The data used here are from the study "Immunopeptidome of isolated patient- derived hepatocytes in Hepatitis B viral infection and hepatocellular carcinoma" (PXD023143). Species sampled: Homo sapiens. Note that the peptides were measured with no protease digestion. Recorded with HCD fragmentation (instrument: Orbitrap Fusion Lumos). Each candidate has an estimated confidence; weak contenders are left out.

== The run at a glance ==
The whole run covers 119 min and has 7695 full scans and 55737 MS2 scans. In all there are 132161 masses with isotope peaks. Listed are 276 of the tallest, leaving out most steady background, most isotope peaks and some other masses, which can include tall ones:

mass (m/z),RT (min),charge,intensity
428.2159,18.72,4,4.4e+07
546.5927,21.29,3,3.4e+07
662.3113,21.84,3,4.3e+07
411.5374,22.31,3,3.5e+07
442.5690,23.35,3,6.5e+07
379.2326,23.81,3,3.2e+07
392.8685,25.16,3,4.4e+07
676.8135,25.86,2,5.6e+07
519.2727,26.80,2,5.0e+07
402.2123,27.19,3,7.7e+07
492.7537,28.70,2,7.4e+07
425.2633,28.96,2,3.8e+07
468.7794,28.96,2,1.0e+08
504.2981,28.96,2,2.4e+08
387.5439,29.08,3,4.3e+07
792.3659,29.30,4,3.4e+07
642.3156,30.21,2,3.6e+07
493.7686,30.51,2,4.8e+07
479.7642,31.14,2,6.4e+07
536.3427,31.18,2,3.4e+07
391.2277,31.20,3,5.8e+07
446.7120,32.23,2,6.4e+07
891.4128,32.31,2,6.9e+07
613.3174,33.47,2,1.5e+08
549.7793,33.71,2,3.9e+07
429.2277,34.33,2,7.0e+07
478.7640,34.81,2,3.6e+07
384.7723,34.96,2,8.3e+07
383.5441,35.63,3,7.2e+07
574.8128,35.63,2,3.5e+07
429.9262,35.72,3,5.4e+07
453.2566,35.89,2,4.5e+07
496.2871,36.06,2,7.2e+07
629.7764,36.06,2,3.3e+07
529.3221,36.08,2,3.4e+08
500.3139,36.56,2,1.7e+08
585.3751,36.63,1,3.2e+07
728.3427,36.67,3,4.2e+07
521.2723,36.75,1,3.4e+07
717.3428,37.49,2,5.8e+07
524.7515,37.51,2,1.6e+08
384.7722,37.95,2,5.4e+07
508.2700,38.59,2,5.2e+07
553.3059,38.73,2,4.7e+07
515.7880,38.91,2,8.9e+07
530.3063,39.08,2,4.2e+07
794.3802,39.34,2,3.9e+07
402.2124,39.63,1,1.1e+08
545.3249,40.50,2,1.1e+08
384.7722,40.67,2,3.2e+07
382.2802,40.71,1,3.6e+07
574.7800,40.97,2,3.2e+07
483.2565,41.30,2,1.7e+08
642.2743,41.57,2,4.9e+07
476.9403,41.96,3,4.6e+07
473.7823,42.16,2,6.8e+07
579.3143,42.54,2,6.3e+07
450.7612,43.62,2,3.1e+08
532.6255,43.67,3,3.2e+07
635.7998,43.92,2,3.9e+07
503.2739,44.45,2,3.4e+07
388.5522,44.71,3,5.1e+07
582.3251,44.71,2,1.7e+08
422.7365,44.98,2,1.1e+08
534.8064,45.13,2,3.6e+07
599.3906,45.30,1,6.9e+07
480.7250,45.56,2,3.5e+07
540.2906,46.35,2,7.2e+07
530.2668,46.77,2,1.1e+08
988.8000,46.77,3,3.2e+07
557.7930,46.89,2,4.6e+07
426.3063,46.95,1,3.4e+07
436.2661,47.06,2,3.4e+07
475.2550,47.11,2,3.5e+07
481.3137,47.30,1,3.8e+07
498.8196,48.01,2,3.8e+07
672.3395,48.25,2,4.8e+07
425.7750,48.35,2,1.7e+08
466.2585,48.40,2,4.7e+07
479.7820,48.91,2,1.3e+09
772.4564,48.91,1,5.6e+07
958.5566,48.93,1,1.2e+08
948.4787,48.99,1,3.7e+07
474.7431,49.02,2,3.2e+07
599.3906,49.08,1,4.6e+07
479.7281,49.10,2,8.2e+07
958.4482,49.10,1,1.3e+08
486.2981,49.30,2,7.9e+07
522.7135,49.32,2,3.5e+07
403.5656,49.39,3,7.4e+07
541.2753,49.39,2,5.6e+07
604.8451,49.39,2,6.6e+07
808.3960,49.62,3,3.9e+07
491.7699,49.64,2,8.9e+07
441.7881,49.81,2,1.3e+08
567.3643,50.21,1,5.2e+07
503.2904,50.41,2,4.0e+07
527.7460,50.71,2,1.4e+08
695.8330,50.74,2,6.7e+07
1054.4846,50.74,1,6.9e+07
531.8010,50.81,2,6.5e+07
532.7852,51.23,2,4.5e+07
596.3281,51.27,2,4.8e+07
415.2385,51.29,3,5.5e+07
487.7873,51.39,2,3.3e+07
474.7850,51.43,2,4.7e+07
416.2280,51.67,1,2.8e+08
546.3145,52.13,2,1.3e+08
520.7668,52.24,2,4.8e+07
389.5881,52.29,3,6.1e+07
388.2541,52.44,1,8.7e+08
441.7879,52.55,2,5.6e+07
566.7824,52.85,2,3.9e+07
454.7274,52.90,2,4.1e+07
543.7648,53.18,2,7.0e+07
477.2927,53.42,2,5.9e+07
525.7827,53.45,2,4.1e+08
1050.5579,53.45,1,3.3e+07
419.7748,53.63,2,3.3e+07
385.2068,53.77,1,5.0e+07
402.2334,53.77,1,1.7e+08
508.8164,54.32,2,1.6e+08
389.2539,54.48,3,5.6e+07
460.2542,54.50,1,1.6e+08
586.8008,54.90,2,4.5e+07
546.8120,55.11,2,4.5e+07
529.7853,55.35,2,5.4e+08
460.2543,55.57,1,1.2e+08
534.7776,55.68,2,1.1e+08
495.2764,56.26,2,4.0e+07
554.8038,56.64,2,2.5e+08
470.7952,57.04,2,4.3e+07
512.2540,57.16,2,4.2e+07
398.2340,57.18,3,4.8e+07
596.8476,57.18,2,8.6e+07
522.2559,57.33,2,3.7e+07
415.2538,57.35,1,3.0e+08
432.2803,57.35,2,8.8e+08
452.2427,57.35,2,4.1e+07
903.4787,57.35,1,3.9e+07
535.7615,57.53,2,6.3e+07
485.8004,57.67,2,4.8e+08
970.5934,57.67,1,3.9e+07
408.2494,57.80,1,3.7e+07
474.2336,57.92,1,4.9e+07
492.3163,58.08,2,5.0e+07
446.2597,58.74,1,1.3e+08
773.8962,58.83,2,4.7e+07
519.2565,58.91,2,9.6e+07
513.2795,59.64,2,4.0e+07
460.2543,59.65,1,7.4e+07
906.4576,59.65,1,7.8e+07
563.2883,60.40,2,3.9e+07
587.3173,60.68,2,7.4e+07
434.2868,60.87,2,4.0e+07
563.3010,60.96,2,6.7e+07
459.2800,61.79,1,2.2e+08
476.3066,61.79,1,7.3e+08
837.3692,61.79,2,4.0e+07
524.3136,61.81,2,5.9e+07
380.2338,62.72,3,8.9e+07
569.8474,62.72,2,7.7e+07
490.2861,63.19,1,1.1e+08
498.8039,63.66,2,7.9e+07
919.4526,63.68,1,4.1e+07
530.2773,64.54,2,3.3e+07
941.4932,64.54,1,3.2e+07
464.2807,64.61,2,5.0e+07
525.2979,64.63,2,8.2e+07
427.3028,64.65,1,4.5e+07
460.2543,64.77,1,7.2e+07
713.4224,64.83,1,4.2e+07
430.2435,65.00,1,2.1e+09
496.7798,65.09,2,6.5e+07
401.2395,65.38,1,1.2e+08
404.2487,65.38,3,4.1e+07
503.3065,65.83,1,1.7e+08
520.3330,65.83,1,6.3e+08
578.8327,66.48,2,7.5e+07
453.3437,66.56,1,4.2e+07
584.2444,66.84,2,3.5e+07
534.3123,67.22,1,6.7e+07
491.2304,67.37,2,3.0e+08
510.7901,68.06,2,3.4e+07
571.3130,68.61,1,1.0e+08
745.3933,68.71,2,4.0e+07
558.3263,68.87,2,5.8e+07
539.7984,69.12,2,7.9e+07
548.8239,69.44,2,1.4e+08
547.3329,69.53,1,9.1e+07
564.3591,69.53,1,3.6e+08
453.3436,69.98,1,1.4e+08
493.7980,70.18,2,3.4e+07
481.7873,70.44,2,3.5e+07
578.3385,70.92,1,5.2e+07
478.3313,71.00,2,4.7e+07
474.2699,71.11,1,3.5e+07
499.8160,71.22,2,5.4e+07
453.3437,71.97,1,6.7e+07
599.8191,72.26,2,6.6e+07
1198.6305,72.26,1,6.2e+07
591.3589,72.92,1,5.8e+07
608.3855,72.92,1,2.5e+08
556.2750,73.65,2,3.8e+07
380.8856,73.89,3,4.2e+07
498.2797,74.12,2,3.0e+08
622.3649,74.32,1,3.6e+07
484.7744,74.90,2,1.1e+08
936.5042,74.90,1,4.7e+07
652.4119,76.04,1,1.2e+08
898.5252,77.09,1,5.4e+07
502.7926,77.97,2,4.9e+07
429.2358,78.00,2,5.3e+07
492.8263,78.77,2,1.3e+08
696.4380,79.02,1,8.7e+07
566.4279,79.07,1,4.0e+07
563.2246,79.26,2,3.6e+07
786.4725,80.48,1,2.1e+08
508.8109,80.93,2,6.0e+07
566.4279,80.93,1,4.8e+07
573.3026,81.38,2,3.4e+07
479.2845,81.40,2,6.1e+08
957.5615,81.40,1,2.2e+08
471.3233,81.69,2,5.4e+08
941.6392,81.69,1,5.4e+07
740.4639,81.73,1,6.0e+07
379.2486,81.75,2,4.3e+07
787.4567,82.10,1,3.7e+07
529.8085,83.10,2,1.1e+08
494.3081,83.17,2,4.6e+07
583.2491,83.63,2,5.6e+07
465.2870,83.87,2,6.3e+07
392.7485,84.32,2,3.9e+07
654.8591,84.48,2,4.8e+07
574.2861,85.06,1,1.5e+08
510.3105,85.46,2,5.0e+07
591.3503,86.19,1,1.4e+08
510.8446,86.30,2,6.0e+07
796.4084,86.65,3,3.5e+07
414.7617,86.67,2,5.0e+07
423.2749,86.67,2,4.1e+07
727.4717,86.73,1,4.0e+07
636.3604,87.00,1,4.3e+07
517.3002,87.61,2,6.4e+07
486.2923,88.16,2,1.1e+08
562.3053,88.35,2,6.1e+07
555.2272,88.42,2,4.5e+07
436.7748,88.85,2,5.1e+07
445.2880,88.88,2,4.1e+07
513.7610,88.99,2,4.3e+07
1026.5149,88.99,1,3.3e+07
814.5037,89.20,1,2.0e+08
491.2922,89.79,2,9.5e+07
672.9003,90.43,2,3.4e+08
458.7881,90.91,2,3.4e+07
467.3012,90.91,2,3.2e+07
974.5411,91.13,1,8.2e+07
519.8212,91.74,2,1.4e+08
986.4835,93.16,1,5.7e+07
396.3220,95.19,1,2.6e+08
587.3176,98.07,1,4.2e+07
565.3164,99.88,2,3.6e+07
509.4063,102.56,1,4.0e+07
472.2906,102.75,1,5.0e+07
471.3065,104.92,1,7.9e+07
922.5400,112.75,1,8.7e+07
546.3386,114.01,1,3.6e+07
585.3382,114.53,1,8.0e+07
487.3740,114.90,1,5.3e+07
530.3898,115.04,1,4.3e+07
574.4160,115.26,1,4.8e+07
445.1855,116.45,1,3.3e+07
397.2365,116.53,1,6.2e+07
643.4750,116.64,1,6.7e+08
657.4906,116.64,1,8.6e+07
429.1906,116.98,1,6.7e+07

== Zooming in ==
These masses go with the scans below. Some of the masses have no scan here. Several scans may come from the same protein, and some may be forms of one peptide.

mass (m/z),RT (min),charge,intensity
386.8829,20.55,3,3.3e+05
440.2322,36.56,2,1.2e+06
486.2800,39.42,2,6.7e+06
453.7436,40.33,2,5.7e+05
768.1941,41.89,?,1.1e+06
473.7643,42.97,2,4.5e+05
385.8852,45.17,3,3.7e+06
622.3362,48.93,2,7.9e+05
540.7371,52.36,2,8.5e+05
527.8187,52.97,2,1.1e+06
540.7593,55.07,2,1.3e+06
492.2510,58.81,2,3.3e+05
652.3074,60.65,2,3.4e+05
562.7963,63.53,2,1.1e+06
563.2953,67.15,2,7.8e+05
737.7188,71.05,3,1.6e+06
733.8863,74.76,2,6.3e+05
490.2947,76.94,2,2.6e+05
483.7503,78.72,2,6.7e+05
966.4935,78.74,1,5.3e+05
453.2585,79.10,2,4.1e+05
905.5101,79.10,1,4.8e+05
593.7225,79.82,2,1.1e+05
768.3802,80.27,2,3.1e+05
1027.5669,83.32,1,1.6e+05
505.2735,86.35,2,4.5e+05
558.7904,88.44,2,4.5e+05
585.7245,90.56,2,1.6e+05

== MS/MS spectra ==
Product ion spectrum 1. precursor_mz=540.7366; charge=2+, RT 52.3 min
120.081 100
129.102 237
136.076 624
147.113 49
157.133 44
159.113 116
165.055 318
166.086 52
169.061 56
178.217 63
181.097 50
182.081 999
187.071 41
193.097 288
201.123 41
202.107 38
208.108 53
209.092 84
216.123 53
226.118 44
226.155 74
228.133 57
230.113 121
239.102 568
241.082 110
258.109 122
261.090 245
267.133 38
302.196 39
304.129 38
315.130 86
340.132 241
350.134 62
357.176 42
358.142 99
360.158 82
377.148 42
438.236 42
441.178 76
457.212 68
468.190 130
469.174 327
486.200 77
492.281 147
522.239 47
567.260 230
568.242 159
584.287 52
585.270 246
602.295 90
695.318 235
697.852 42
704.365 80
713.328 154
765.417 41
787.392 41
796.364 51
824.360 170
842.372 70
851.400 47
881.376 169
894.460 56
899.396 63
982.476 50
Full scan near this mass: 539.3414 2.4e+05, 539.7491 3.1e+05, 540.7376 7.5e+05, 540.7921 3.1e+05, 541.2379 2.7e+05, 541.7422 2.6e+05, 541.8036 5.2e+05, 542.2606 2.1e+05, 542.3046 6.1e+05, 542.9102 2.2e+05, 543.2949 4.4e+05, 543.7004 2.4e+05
Potential peptides: {"QPMEVQEGY": "99%"}
Source protein: Transcription intermediary factor 1-beta (TRIM28, Q13263)
Annotated peaks: 136.076 is imm Y, 169.061 is internal EG-H2O, 182.081 is y1, 187.071 is internal EG, 208.108 is b2-H2O, 209.092 is b2-NH3, 226.118 is b2, 228.133 is internal VQ, 230.113 is internal QE-CO, 239.102 is y2, 258.109 is internal QE, 261.090 is internal ME, 315.130 is internal QEG, 340.132 is b3-NH3, 350.134 is y3-H2O, 357.176 is internal EVQ, 358.142 is internal PME, 360.158 is internal MEV, 457.212 is internal PMEV, 468.190 is b4-H2O, 469.174 is b4-NH3, 486.200 is b4, 567.260 is b5-H2O, 568.242 is b5-NH3, 585.270 is b5, 695.318 is b6-H2O, 713.328 is b6, 824.360 is b7-H2O, 842.372 is b7, 881.376 is b8-H2O, 899.396 is b8

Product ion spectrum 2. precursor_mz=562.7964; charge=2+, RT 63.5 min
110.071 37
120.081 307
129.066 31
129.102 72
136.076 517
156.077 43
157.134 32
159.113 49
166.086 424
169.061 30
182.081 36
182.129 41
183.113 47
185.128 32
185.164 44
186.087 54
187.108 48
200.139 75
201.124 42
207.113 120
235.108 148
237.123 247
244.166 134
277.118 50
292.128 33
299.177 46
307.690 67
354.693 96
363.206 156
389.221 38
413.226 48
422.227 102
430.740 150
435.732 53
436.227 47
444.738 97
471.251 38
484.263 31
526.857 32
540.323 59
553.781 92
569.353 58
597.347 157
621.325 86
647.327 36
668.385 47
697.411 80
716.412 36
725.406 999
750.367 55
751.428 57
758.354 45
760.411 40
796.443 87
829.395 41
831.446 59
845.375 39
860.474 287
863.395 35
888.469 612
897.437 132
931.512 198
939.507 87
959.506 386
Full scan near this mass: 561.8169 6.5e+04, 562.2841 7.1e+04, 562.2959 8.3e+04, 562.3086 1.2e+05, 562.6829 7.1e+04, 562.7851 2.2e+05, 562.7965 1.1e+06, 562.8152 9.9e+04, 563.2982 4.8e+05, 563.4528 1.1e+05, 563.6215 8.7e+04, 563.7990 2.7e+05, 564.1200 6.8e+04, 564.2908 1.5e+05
Potential peptides: {"GQARALQYAF": "99%"}
Source protein: Peroxisomal bifunctional enzyme (EHHADH, Q08426)
Annotated peaks: 120.081 is imm F, 136.076 is imm Y, 157.134 is internal AL-CO, 166.086 is y1, 169.061 is b2-NH3, 185.128 is internal AL, 186.087 is b2, 207.113 is internal YA-CO, 235.108 is internal YA, 237.123 is y2, 292.128 is internal QY, 299.177 is b6++, 354.693 is b7-NH3++, 363.206 is b7++, 413.226 is b4, 435.732 is b8-H2O++, 436.227 is b8-NH3++, 444.738 is b8++, 471.251 is b9-H2O++, 484.263 is b5, 569.353 is a6, 597.347 is b6, 697.411 is a7, 725.406 is b7, 860.474 is a8, 888.469 is b8, 931.512 is a9, 939.507 is y8, 959.506 is b9

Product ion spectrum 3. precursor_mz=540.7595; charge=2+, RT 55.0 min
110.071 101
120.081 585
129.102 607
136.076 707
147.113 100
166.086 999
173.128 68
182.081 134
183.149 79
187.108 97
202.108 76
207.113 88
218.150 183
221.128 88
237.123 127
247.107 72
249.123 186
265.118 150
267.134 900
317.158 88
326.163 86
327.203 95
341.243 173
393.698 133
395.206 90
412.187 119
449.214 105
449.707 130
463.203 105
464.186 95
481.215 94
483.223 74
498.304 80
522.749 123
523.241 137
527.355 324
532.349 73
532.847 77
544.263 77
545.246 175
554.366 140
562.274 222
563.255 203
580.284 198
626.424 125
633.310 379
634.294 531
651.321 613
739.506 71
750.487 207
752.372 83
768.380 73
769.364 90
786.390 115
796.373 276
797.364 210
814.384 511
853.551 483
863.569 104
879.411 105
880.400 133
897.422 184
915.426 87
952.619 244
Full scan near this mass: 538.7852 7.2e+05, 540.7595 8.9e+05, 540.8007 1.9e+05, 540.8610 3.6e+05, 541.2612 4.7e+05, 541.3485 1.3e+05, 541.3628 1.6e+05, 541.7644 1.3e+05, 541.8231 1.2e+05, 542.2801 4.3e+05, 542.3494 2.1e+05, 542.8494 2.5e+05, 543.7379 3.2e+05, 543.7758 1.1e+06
Potential peptides: {"QQHSVAYTF": "99%"}
Source protein: Cholesteryl ester transfer protein (CETP, P11597)
Annotated peaks: 110.071 is imm H, 120.081 is imm F, 136.076 is imm Y, 166.086 is y1, 187.108 is internal SV, 237.123 is internal YT-CO, 247.107 is internal YT-H2O, 249.123 is y2-H2O, 265.118 is internal YT, 267.134 is y2, 317.158 is b6-H2O++, 326.163 is b6++, 395.206 is internal HSVA, 412.187 is y3-H2O, 449.214 is b8-H2O++, 449.707 is b8-NH3++, 463.203 is b4-H2O, 464.186 is b4-NH3, 481.215 is b4, 483.223 is y4-H2O, 562.274 is b5-H2O, 563.255 is b5-NH3, 580.284 is b5, 633.310 is b6-H2O, 634.294 is b6-NH3, 651.321 is b6, 786.390 is a7, 796.373 is b7-H2O, 797.364 is b7-NH3, 814.384 is b7, 897.422 is b8-H2O, 915.426 is b8

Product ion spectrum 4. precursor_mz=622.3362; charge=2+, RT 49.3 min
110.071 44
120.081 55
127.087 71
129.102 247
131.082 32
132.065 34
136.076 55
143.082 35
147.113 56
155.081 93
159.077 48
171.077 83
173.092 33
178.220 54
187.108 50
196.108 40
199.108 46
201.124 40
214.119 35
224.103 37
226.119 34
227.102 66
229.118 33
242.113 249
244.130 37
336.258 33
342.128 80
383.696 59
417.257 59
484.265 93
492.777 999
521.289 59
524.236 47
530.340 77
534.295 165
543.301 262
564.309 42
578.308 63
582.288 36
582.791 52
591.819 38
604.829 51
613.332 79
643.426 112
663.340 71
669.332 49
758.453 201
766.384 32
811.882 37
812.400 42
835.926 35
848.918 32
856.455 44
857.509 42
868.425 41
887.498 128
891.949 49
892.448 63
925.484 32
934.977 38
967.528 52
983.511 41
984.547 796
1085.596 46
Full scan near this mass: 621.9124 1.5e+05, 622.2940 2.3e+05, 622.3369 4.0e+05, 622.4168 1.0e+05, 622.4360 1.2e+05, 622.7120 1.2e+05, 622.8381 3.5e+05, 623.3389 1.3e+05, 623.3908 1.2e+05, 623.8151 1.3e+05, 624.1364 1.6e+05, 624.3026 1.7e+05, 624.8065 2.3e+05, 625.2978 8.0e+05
Potential peptides: {"GTTPEDILRNK": "99%"}
Source protein: Thrombospondin-1 (THBS1, P07996)
Annotated peaks: 129.102 is y1-H2O, 131.082 is a2, 147.113 is y1, 159.077 is b2, 199.108 is internal TP, 201.124 is internal DI-CO, 227.102 is internal PE, 229.118 is internal DI, 242.113 is b3-H2O, 244.130 is y2-NH3, 342.128 is internal PED, 417.257 is y3, 484.265 is y8-NH3++, 492.777 is y8++, 530.340 is y4, 534.295 is y9-H2O++, 543.301 is y9++, 613.332 is p-H2O++, 643.426 is y5, 758.453 is y6, 887.498 is y7, 967.528 is y8-NH3, 983.511 is b9, 984.547 is y8, 1085.596 is y9

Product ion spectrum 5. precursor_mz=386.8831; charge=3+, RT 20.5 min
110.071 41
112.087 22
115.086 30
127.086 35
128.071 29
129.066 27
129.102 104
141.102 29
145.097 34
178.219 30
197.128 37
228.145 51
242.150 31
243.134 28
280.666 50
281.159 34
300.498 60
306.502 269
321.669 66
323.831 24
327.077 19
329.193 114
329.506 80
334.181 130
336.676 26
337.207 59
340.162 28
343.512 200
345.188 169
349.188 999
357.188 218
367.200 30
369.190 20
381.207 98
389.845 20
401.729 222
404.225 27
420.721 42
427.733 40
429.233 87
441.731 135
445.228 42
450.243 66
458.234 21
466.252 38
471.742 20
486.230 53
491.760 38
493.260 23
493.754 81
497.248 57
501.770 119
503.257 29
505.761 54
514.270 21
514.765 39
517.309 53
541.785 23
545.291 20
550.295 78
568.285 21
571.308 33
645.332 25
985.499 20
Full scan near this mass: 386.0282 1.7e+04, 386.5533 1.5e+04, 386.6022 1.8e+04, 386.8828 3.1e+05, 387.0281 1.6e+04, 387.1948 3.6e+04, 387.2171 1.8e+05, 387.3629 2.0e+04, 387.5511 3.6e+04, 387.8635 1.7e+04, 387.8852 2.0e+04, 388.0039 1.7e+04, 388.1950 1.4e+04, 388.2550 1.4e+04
Potential peptides: {"RAEERTRQL": "99%"}
Source protein: Syntaxin-binding protein 2 (STXBP2, Q15833)
Annotated peaks: 112.087 is imm R-NH3, 228.145 is b2, 242.150 is y2-H2O, 243.134 is y2-NH3, 321.669 is b5++, 329.193 is a3, 337.207 is y5++, 340.162 is b3-NH3, 357.188 is b3, 381.207 is p-NH3+++, 401.729 is y6++, 441.731 is b7-NH3++, 450.243 is b7++, 458.234 is a4, 466.252 is y7++, 486.230 is b4, 493.260 is y8-NH3++, 501.770 is y8++, 505.761 is b8-NH3++, 514.270 is b8++, 517.309 is y4, 985.499 is y8-NH3

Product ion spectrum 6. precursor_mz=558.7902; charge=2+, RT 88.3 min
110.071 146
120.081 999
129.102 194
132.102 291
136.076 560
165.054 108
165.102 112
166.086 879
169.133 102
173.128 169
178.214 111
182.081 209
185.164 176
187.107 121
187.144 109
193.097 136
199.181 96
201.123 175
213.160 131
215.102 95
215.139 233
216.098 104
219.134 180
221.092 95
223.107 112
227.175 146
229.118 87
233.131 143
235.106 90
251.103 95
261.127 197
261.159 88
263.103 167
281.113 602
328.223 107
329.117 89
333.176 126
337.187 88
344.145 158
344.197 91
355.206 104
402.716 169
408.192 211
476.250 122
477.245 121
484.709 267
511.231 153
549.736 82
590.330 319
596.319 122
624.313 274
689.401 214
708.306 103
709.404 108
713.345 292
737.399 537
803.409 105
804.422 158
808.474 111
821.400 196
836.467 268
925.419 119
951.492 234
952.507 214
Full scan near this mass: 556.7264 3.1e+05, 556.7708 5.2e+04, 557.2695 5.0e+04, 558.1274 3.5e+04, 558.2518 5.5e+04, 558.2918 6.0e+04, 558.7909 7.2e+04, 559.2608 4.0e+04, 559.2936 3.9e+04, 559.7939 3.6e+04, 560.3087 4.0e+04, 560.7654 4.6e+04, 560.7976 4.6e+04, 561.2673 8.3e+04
Potential peptides: {"FPEHLLVDF": "98%"}
Source protein: Cholesteryl ester transfer protein (CETP, P11597)
Annotated peaks: 110.071 is imm H, 120.081 is imm F, 166.086 is y1, 263.103 is y2-H2O, 281.113 is y2, 476.250 is b8++, 477.245 is internal PEHL, 511.231 is b4, 590.330 is internal PEHLL, 596.319 is a5, 624.313 is b5, 689.401 is internal PEHLLV, 709.404 is a6, 737.399 is b6, 808.474 is a7, 836.467 is b7, 951.492 is b8

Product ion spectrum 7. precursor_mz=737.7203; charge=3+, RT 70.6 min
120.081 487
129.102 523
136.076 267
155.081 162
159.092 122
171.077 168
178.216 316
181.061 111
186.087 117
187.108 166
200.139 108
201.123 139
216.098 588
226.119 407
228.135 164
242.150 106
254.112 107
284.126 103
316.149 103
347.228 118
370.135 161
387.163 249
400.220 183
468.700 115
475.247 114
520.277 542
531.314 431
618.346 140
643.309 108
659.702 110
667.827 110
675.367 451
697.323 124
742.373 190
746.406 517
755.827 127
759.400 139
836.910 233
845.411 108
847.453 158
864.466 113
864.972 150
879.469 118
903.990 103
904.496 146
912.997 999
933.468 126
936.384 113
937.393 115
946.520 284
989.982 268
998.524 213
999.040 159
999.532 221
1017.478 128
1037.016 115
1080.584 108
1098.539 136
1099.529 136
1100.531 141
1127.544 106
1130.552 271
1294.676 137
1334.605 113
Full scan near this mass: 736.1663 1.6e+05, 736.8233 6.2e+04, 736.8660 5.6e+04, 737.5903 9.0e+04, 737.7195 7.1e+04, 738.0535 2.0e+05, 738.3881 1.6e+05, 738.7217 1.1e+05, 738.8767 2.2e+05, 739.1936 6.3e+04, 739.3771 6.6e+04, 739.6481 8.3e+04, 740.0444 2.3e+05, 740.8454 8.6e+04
Potential peptides: {"SQGNPPLKEWQSLAGSPSSKL": "99%"}
Source protein: Peroxisomal bifunctional enzyme (EHHADH, Q08426)
Annotated peaks: 159.092 is imm W, 216.098 is b2, 242.150 is internal LAG, 347.228 is y3, 370.135 is b4-NH3, 387.163 is b4, 400.220 is internal QSLA, 531.314 is y5, 618.346 is y6, 667.827 is b12-H2O++, 675.367 is y7, 746.406 is y8, 759.400 is y14++, 864.466 is y16++, 864.972 is y16++ isotope, 903.990 is y17-H2O++, 904.496 is y17-H2O++ isotope, 912.997 is y17++, 946.520 is y10, 998.524 is y19++

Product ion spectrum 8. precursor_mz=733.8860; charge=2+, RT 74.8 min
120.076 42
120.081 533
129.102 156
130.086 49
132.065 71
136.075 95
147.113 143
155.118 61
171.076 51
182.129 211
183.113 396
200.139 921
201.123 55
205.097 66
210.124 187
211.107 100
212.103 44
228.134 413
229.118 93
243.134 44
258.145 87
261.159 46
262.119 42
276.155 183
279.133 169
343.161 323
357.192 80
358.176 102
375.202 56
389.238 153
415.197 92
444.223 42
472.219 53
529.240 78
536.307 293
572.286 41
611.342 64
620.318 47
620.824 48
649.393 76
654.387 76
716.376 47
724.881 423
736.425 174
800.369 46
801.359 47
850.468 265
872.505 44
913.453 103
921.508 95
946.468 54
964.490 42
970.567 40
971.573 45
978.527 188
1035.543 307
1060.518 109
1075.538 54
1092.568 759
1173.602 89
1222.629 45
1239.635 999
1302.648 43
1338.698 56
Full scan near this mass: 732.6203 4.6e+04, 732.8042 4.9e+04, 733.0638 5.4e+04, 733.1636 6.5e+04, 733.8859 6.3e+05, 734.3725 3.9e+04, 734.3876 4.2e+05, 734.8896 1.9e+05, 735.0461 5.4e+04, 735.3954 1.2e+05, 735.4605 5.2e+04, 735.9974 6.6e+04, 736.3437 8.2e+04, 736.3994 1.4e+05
Potential peptides: {"QVFGGGANSLFLEK": "99%"}
Source protein: Protein Tob2 (TOB2, Q14106)
Annotated peaks: 120.081 is imm F, 129.102 is y1-H2O, 130.086 is y1-NH3, 147.113 is y1, 183.113 is internal SL-H2O, 200.139 is a2, 201.123 is internal SL, 205.097 is internal FG, 210.124 is b2-H2O, 211.107 is b2-NH3, 228.134 is b2, 243.134 is internal LE, 258.145 is y2-H2O, 261.159 is internal LF, 262.119 is internal FGG, 276.155 is y2, 357.192 is b3-H2O, 358.176 is b3-NH3, 375.202 is b3, 389.238 is y3, 415.197 is b4-NH3, 472.219 is b5-NH3, 529.240 is b6-NH3, 536.307 is y4, 620.318 is y12++, 620.824 is y12++ isotope, 649.393 is y5, 724.881 is p-H2O++, 736.425 is y6, 800.369 is b9-H2O, 801.359 is b9-NH3, 850.468 is y7, 913.453 is b10-H2O, 921.508 is y8, 978.527 is y9, 1035.543 is y10, 1060.518 is b11-H2O, 1075.538 is y11-NH3, 1092.568 is y11, 1173.602 is b12-H2O, 1239.635 is y12, 1302.648 is b13-H2O, 1338.698 is y13

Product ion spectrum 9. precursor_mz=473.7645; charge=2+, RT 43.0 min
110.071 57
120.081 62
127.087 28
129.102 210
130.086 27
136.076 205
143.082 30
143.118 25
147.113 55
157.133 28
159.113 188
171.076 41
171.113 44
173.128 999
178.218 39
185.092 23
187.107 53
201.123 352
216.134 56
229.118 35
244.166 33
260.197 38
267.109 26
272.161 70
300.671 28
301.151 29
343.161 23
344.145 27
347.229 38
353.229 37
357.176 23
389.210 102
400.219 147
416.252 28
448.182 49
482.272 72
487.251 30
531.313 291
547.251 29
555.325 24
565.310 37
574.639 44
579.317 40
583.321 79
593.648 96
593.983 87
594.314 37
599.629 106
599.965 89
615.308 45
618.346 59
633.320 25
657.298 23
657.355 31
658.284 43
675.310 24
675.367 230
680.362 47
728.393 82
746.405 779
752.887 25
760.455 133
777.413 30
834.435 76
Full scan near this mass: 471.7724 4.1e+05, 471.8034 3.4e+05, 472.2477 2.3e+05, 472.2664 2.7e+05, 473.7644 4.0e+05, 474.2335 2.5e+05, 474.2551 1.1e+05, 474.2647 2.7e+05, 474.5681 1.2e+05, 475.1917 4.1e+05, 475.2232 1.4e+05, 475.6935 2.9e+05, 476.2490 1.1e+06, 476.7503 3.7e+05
Against scan 7, this peptide measures about 1264.62 Da lighter. Shared peaks include scan 7's y3, y5, y6, y7 and y8.
Potential peptides: {"SLAGSPSSKL": "99%"}
Source protein: Peroxisomal bifunctional enzyme (EHHADH, Q08426)
Annotated peaks: 173.128 is a2, 185.092 is internal SP, 201.123 is b2, 216.134 is internal SK, 244.166 is a3, 260.197 is y2, 272.161 is b3, 300.671 is y6-H2O++, 347.229 is y3, 400.219 is internal PSSK, 416.252 is y4-H2O, 531.313 is y5, 618.346 is y6, 657.355 is y7-H2O, 675.367 is y7, 728.393 is y8-H2O, 746.405 is y8
Likely also present: RPVETYQVHEY, charge 3, m/z 474.23; its peaks: 353.229 is b3, 448.182 is y3, 482.272 is b4, 547.251 is y4, 583.321 is b5, 675.310 is y5

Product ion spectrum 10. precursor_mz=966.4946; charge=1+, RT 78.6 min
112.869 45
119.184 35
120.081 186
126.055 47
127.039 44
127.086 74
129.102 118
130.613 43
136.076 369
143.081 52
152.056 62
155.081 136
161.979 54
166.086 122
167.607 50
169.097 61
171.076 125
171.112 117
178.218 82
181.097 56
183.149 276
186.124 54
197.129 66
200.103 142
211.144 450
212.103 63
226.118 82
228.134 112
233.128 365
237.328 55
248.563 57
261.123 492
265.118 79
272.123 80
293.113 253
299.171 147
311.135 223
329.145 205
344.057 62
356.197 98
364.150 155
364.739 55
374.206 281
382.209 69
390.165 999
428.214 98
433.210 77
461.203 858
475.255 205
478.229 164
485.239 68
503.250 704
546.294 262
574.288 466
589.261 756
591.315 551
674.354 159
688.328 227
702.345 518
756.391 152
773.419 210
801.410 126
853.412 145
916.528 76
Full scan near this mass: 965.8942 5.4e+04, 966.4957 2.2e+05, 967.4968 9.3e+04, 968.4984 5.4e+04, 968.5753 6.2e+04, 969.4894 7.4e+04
Potential peptides: {"LPYEAQVF": "99%"}
Source protein: Syntaxin-binding protein 2 (STXBP2, Q15833)
Annotated peaks: 120.081 is imm F, 136.076 is imm Y, 166.086 is y1, 183.149 is a2, 211.144 is b2, 299.171 is internal AQV, 311.135 is internal EAQ-H2O, 329.145 is internal EAQ, 364.150 is internal YEA, 374.206 is b3, 390.165 is internal PYE, 428.214 is internal EAQV, 461.203 is internal PYEA, 475.255 is a4, 485.239 is b4-H2O, 503.250 is b4, 546.294 is a5, 574.288 is b5, 589.261 is internal PYEAQ, 674.354 is a6, 688.328 is internal PYEAQV, 702.345 is b6, 773.419 is a7, 801.410 is b7, 853.412 is y7

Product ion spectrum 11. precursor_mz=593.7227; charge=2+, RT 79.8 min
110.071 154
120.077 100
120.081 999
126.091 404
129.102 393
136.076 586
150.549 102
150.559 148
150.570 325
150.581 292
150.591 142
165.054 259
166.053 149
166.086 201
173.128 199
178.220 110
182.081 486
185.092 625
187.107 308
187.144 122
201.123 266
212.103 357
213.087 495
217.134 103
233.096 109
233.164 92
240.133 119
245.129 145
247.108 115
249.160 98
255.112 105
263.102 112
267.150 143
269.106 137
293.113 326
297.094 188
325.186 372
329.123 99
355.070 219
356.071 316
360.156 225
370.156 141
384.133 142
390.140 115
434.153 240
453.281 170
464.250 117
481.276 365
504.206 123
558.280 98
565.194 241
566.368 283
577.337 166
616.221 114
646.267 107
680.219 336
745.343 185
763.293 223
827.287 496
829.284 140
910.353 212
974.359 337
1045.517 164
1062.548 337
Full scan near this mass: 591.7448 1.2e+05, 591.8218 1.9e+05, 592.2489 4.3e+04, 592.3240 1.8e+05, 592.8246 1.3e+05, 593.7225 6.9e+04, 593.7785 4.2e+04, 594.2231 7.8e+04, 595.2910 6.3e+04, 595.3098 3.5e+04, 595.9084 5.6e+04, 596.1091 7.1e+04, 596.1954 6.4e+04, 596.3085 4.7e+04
Potential peptides: {"DPFFDMHMM[Oxidation]": "95%", "DPFFDMHM[Oxidation]M": "5%"}
Source protein: Ribulose-phosphate 3-epimerase (RPE, Q96AT9) (or a close relative)
Annotated peaks (best match): 110.071 is imm H, 120.081 is imm F, 166.053 is y1, 185.092 is a2, 213.087 is b2, 233.096 is y2-CH4SO, 297.094 is y2, 360.156 is b3, 370.156 is y3-CH4SO, 384.133 is internal DMH, 434.153 is y3, 565.194 is y4, 616.221 is y5-CH4SO, 680.219 is y5, 763.293 is y6-CH4SO, 827.287 is y6, 910.353 is y7-CH4SO, 974.359 is y7

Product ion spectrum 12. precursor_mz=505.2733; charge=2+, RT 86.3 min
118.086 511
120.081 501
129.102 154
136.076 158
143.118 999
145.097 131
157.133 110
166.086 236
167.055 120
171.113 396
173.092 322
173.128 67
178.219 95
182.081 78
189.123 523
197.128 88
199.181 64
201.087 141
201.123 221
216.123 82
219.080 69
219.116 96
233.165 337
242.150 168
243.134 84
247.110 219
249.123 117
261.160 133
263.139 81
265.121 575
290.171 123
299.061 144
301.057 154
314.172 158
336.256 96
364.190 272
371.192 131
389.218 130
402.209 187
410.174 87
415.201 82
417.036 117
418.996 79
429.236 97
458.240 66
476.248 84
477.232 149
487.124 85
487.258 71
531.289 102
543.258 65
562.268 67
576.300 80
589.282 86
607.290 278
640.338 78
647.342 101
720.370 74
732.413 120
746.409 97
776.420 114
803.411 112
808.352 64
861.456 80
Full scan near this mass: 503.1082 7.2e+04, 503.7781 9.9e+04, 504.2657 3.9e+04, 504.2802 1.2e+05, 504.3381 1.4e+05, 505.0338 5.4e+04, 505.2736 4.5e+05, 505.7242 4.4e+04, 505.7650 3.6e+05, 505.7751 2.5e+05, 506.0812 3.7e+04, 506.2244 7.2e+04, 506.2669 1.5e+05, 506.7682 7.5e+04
Potential peptides: {"FLQSMITAV": "99%"}
Source protein: Cholesteryl ester transfer protein (CETP, P11597)
Annotated peaks: 118.086 is y1, 120.081 is imm F, 171.113 is y2-H2O, 189.123 is y2, 233.165 is a2, 261.160 is b2, 290.171 is y3, 389.218 is b3, 458.240 is b4-H2O, 476.248 is b4, 589.282 is b5-H2O, 607.290 is b5, 720.370 is b6, 803.411 is b7-H2O

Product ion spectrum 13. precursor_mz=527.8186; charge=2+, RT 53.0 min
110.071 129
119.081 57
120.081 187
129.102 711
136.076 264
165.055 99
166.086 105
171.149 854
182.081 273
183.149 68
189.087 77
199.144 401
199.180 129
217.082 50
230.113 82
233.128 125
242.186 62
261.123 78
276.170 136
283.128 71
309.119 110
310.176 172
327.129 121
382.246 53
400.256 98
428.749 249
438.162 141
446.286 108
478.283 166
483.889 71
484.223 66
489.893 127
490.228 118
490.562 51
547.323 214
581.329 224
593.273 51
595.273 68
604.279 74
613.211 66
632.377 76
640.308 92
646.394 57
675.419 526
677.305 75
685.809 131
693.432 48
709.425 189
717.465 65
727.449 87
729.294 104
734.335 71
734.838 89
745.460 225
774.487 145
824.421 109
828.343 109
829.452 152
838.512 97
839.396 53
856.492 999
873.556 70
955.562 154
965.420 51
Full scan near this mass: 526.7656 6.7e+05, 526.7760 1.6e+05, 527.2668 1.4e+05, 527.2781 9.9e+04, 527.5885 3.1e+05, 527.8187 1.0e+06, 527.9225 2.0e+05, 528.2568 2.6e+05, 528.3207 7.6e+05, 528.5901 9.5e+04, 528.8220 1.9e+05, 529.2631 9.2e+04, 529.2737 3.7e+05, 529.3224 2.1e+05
Potential peptides: {"VVFKGTLKY": "99%"}
Source protein: Cholesteryl ester transfer protein (CETP, P11597)
Annotated peaks: 120.081 is imm F, 136.076 is imm Y, 171.149 is a2, 182.081 is y1, 199.144 is b2, 242.186 is internal LK, 276.170 is internal FK, 310.176 is y2, 400.256 is internal KGTL, 428.749 is y7++, 478.283 is y8++, 581.329 is y5, 632.377 is b6, 709.425 is y6, 717.465 is a7, 727.449 is b7-H2O, 745.460 is b7, 856.492 is y7, 873.556 is b8, 955.562 is y8

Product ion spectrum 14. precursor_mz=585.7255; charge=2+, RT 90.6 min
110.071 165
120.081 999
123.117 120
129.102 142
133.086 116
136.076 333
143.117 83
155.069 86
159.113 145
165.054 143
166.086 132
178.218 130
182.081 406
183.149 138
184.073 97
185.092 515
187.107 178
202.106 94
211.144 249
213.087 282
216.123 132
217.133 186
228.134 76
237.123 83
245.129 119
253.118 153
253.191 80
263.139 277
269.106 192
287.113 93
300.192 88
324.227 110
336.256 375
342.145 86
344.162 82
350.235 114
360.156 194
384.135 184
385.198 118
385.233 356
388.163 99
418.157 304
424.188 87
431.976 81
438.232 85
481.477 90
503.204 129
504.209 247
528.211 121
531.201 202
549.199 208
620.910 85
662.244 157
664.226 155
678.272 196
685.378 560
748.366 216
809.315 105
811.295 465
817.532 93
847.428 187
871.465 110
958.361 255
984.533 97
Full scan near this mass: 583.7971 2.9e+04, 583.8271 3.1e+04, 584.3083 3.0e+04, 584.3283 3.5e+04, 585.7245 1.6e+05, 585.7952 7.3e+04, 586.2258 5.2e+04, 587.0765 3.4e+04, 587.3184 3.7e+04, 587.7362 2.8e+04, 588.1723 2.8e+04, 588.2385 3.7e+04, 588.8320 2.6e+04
Relative to scan 11, the neutral mass is about 15.99 Da lighter. Recurring here: scan 11's b2 and b3. Shifted by that mass: scan 11's y3 to 418.157, y4 to 549.199, y5 to 664.226, y6 to 811.295, y7 to 958.361.
Potential peptides: {"DPFFDMHMM": "99%"}
Source protein: Ribulose-phosphate 3-epimerase (RPE, Q96AT9) (or a close relative)
Annotated peaks: 110.071 is imm H, 120.081 is imm F, 185.092 is a2, 213.087 is b2, 342.145 is b3-H2O, 360.156 is b3, 384.135 is internal DMH, 418.157 is y3, 528.211 is y8++, 531.201 is internal FDMH, 549.199 is y4, 664.226 is y5, 811.295 is y6, 958.361 is y7

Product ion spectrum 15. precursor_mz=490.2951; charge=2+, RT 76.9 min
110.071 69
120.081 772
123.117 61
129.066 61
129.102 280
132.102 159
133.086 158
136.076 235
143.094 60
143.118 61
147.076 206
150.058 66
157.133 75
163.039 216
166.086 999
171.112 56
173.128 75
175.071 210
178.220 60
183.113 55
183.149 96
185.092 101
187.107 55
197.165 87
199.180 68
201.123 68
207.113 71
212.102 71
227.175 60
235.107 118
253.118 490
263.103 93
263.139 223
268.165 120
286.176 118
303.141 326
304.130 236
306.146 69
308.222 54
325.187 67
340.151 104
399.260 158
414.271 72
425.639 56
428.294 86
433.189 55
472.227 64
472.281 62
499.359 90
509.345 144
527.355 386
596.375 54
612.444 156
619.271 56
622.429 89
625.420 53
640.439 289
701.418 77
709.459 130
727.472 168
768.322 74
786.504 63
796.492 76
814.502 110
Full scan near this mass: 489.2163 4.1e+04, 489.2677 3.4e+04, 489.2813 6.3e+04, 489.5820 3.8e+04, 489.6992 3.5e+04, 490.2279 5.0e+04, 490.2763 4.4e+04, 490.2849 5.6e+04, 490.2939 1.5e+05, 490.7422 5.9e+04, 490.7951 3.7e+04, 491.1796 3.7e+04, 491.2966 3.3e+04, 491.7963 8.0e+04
Potential peptides: {"KIATLISSF": "99%"}
Source protein: Phosphoacetylglucosamine mutase (PGM3, O95394)
Annotated peaks: 120.081 is imm F, 147.076 is internal SS-CO, 166.086 is y1, 173.128 is internal IS-CO, 175.071 is internal SS, 183.113 is internal IS-H2O, 199.180 is internal LI-CO, 201.123 is internal IS, 227.175 is internal LI, 235.107 is y2-H2O, 253.118 is y2, 268.165 is internal IAT-H2O, 286.176 is internal IAT, 340.151 is y3, 399.260 is internal IATL, 414.271 is b4, 499.359 is a5, 509.345 is b5-H2O, 527.355 is b5, 612.444 is a6, 622.429 is b6-H2O, 640.439 is b6, 709.459 is b7-H2O, 727.472 is b7, 786.504 is a8, 796.492 is b8-H2O, 814.502 is b8

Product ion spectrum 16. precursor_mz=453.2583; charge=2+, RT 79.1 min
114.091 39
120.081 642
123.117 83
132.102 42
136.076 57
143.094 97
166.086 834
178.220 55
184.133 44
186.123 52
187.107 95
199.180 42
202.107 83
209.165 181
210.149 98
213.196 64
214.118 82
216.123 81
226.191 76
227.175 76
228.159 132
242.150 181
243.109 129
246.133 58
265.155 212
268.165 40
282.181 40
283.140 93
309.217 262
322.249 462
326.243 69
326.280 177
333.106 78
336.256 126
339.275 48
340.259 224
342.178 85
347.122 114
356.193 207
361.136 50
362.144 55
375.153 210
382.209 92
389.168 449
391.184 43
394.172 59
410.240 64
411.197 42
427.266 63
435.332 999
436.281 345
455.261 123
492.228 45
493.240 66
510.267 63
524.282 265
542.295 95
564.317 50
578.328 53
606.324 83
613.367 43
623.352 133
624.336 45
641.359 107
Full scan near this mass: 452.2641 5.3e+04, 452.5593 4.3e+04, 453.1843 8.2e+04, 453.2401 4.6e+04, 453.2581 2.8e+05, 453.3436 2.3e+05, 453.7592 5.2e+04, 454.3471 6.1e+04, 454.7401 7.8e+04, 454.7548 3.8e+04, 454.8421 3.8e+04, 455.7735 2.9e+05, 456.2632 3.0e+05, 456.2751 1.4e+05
Potential peptides: {"IQNVSVVF": "99%"}
Source protein: Cholesteryl ester transfer protein (CETP, P11597)
Annotated peaks: 120.081 is imm F, 166.086 is y1, 242.150 is b2, 265.155 is y2, 342.178 is internal QNV, 356.193 is b3, 427.266 is a4, 455.261 is b4, 524.282 is b5-H2O, 542.295 is b5, 613.367 is a6, 623.352 is b6-H2O, 624.336 is b6-NH3, 641.359 is b6

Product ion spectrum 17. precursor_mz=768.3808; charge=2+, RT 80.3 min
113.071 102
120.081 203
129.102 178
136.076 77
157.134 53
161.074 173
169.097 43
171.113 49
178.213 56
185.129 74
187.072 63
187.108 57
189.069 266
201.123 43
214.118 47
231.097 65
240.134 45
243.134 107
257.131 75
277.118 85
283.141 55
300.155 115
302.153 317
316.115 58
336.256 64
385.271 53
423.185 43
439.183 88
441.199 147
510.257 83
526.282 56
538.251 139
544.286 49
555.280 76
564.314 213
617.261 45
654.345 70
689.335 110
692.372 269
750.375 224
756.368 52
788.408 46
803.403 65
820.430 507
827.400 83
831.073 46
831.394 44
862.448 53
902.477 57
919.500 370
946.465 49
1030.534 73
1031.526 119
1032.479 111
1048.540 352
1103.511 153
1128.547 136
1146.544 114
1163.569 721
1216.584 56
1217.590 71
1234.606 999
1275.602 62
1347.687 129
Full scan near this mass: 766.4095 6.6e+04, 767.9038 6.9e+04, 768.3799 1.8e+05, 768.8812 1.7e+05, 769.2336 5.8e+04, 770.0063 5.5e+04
Potential peptides: no reliable match

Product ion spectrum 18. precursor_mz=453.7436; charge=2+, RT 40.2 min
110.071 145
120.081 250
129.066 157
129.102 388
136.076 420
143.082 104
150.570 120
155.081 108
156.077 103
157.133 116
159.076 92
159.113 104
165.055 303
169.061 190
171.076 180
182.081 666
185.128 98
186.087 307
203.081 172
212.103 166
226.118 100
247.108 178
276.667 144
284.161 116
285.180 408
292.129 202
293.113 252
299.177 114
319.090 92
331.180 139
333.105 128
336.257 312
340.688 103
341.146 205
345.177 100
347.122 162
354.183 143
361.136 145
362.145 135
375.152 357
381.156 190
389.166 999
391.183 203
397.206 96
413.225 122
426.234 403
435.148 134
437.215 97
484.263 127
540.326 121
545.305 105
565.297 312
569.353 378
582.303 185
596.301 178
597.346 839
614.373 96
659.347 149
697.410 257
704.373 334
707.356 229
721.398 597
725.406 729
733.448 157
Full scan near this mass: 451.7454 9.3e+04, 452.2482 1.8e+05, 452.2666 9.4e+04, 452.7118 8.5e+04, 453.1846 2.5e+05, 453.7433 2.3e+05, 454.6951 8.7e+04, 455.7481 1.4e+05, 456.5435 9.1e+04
Compared with scan 2, the neutral mass is about 218.11 Da lighter. Recurring here: scan 2's b2, b4, b5, b6, b6++ and b7. Shifted by that mass: scan 2's y8 to 721.398 (y6 here).
Potential peptides: {"GQARALQY": "99%"}
Source protein: Peroxisomal bifunctional enzyme (EHHADH, Q08426)
Annotated peaks: 136.076 is imm Y, 169.061 is b2-NH3, 182.081 is y1, 186.087 is b2, 292.129 is y2-H2O, 293.113 is y2-NH3, 299.177 is b6++, 413.225 is b4, 484.263 is b5, 569.353 is a6, 597.346 is b6, 697.410 is a7, 704.373 is y6-NH3, 721.398 is y6, 725.406 is b7

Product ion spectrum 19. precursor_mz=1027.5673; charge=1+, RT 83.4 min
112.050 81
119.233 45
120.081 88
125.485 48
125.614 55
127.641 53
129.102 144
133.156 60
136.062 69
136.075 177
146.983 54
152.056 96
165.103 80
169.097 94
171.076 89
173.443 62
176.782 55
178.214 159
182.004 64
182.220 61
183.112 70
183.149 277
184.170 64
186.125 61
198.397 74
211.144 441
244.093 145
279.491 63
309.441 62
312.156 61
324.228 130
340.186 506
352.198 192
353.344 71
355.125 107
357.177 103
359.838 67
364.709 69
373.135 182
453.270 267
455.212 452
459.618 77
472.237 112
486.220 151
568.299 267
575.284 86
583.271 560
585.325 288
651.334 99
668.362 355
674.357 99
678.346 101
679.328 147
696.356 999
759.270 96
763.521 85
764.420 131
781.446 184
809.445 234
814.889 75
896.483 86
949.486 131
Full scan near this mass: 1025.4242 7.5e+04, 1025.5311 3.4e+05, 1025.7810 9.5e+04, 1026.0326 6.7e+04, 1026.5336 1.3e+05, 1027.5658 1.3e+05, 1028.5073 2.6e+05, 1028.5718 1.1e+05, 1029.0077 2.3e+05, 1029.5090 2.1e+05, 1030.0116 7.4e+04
Potential peptides: {"LPIEDQISL": "90%"}
Source protein: Nuclear receptor subfamily 1 group I member 2 (NR1I2, O75469) (or a close relative)
Annotated peaks: 183.149 is a2, 211.144 is b2, 324.228 is b3, 340.186 is internal PIE, 355.125 is internal EDQ-H2O, 357.177 is internal DQI, 373.135 is internal EDQ, 453.270 is b4, 455.212 is internal PIED, 486.220 is internal IEDQ, 568.299 is b5, 583.271 is internal PIEDQ, 668.362 is a6, 678.346 is b6-H2O, 679.328 is b6-NH3, 696.356 is b6, 781.446 is a7, 809.445 is b7, 896.483 is b8

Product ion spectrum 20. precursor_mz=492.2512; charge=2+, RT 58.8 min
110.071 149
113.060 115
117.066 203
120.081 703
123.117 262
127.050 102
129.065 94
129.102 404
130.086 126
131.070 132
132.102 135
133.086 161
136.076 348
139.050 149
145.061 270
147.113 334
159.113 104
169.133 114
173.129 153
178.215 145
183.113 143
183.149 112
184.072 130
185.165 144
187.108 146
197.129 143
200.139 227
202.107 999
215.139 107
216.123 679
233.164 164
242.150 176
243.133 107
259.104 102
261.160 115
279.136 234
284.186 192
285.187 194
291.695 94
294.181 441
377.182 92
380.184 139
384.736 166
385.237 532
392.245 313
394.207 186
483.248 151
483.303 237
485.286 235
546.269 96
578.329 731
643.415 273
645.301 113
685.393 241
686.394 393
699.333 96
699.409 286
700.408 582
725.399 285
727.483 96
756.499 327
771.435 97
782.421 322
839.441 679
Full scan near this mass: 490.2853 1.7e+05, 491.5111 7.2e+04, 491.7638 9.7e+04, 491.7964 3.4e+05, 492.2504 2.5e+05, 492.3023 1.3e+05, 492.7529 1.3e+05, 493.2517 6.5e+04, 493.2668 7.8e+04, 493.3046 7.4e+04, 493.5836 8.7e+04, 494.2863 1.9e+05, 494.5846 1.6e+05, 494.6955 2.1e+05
Potential peptides: {"GSGGFGQVFK": "99%"}
Source protein: Interferon-induced, double-stranded RNA-activated protein kinase (EIF2AK2, P19525)
Annotated peaks: 117.066 is a2, 120.081 is imm F, 127.050 is b2-H2O, 129.102 is y1-H2O, 130.086 is y1-NH3, 145.061 is b2, 147.113 is y1, 184.072 is b3-H2O, 259.104 is b4, 294.181 is y2, 483.248 is p-H2O++, 578.329 is y5, 725.399 is y6, 782.421 is y7, 839.441 is y8

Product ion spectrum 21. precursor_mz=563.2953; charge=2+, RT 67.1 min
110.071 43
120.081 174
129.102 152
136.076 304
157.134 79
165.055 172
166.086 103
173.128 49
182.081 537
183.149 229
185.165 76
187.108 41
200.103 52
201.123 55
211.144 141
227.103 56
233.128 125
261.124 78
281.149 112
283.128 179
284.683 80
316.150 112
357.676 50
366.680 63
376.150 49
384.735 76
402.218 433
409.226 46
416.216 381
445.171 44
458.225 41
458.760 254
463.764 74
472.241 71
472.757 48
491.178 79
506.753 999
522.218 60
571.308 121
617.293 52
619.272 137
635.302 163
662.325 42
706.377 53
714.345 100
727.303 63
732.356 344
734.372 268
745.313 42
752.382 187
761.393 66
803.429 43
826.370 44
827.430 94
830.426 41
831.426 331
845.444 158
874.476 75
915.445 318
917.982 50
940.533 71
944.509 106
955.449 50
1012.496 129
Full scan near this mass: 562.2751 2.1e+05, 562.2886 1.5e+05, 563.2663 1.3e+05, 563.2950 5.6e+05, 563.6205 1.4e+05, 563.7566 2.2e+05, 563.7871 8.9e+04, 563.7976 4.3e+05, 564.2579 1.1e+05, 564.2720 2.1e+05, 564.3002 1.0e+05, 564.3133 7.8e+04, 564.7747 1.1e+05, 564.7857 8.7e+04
Potential peptides: {"LPYDDKLVY": "98%"}
Source protein: Steroid hormone receptor ERR2 (ESRRB, O95718)
Annotated peaks: 136.076 is imm Y, 182.081 is y1, 183.149 is a2, 211.144 is b2, 233.128 is internal PY-CO, 261.124 is internal PY, 281.149 is y2, 357.676 is b6-H2O++, 366.680 is b6++, 376.150 is internal PYD, 458.225 is y7++, 472.241 is internal DDKL, 472.757 is b8++, 491.178 is internal PYDD, 506.753 is y8++, 522.218 is internal YDDK, 619.272 is internal PYDDK, 714.345 is b6-H2O, 732.356 is b6, 734.372 is y6-H2O, 752.382 is y6, 827.430 is b7-H2O, 845.444 is b7, 915.445 is y7, 944.509 is b8, 1012.496 is y8

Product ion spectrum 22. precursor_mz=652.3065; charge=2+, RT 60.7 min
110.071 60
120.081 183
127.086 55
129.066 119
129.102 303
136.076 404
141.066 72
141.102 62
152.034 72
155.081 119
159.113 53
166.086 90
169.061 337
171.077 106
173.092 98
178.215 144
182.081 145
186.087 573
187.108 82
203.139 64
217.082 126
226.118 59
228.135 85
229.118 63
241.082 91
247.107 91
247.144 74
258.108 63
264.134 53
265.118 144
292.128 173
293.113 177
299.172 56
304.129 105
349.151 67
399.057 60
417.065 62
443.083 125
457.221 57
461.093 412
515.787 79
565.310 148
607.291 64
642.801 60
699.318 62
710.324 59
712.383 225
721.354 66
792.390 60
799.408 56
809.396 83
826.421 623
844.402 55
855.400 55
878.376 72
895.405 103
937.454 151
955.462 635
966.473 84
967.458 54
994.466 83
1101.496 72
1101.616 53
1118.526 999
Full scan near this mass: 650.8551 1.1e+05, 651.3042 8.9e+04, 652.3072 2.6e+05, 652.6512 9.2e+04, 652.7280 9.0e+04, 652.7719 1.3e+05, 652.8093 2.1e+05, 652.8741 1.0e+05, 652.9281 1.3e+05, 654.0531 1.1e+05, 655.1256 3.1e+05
Potential peptides: {"GQYENFRVQY": "99%"}
Source protein: Zinc finger CCCH domain-containing protein 18 (ZC3H18, Q86VM9)
Annotated peaks: 120.081 is imm F, 136.076 is imm Y, 169.061 is b2-NH3, 182.081 is y1, 186.087 is b2, 228.135 is internal VQ, 292.128 is y2-H2O, 293.113 is y2-NH3, 349.151 is b3, 565.310 is y4, 712.383 is y5, 809.396 is y6-NH3, 826.421 is y6, 878.376 is b7-NH3, 895.405 is b7, 937.454 is y7-H2O, 955.462 is y7, 966.473 is a8, 994.466 is b8, 1101.496 is y8-NH3, 1118.526 is y8

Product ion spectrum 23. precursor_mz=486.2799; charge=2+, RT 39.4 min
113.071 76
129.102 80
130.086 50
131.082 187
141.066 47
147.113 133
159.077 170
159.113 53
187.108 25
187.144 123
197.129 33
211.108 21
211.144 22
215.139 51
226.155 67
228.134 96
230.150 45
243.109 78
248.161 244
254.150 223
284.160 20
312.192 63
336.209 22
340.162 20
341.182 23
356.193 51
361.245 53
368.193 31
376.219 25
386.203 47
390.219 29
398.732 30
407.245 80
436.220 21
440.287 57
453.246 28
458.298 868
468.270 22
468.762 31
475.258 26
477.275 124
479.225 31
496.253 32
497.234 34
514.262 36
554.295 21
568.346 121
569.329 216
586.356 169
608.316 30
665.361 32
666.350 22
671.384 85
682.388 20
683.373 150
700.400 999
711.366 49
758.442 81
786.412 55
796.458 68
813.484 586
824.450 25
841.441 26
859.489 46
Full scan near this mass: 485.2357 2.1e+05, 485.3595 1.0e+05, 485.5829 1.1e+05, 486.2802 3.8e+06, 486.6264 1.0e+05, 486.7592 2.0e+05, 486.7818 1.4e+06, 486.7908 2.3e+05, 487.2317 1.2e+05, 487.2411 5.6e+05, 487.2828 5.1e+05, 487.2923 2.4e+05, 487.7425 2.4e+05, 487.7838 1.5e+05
Potential peptides: {"GTLNQPLTK": "99%"}
Source protein: Activating signal cointegrator 1 (TRIP4, Q15650)
Annotated peaks: 129.102 is y1-H2O, 130.086 is y1-NH3, 131.082 is a2, 141.066 is b2-H2O, 147.113 is y1, 159.077 is b2, 187.144 is internal TL-CO, 197.129 is internal TL-H2O, 211.144 is internal PL, 215.139 is internal TL, 228.134 is internal LN, 230.150 is y2-H2O, 243.109 is internal NQ, 248.161 is y2, 254.150 is b3-H2O, 312.192 is internal PLT, 340.162 is internal NQP, 356.193 is internal LNQ, 361.245 is y3, 368.193 is b4-H2O, 386.203 is b4, 398.732 is y7-NH3++, 407.245 is y7++, 440.287 is y4-H2O, 453.246 is internal LNQP, 458.298 is y4, 477.275 is p-H2O++, 496.253 is b5-H2O, 497.234 is b5-NH3, 514.262 is b5, 568.346 is y5-H2O, 569.329 is y5-NH3, 586.356 is y5, 682.388 is y6-H2O, 683.373 is y6-NH3, 700.400 is y6, 796.458 is y7-NH3, 813.484 is y7

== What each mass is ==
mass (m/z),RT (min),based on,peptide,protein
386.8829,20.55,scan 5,RAEERTRQL,STXBP2
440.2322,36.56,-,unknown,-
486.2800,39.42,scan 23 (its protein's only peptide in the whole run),GTLNQPLTK,TRIP4 (rests on one peptide)
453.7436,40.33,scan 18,GQARALQY,EHHADH
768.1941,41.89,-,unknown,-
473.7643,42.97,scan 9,SLAGSPSSKL,EHHADH
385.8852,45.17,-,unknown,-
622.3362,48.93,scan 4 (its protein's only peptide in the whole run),GTTPEDILRNK,THBS1 (rests on one peptide)
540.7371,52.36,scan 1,QPMEVQEGY,TRIM28
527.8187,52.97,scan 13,VVFKGTLKY,CETP
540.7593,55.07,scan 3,QQHSVAYTF,CETP
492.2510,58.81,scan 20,GSGGFGQVFK,EIF2AK2
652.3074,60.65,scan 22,GQYENFRVQY,ZC3H18
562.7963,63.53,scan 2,GQARALQYAF,EHHADH
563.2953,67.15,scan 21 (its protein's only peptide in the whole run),LPYDDKLVY,ESRRB (rests on one peptide)
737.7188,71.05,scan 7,SQGNPPLKEWQSLAGSPSSKL,EHHADH
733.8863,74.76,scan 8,QVFGGGANSLFLEK,TOB2
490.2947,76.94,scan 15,KIATLISSF,PGM3
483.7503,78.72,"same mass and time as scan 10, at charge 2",LPYEAQVF,STXBP2
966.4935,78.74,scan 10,LPYEAQVF,STXBP2
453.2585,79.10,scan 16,IQNVSVVF,CETP
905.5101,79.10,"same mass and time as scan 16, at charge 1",IQNVSVVF,CETP
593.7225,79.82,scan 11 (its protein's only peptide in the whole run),DPFFDMHMM[Oxidation] (site uncertain),RPE (or a close relative) (rests on one peptide)
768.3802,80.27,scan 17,unknown,-
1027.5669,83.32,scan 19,LPIEDQISL,NR1I2 (or a close relative)
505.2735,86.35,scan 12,FLQSMITAV,CETP
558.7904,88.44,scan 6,FPEHLLVDF,CETP
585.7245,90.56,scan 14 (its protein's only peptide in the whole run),DPFFDMHMM,RPE (or a close relative) (rests on one peptide)

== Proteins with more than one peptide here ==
- Scans 2, 7, 9 and 18: 4 peptides of Peroxisomal bifunctional enzyme (EHHADH, Q08426). These scans cover residues 263-272 and 703-723 of its 723 residues.
- Scans 3, 6, 12, 13 and 16: 5 peptides of Cholesteryl ester transfer protein (CETP, P11597). These scans cover residues 103-116, 372-380, 425-433 and 480-488 of its 493 residues.
- Scans 5 and 10: 2 peptides of Syntaxin-binding protein 2 (STXBP2, Q15833). These scans cover residues 138-145 and 161-169 of its 593 residues.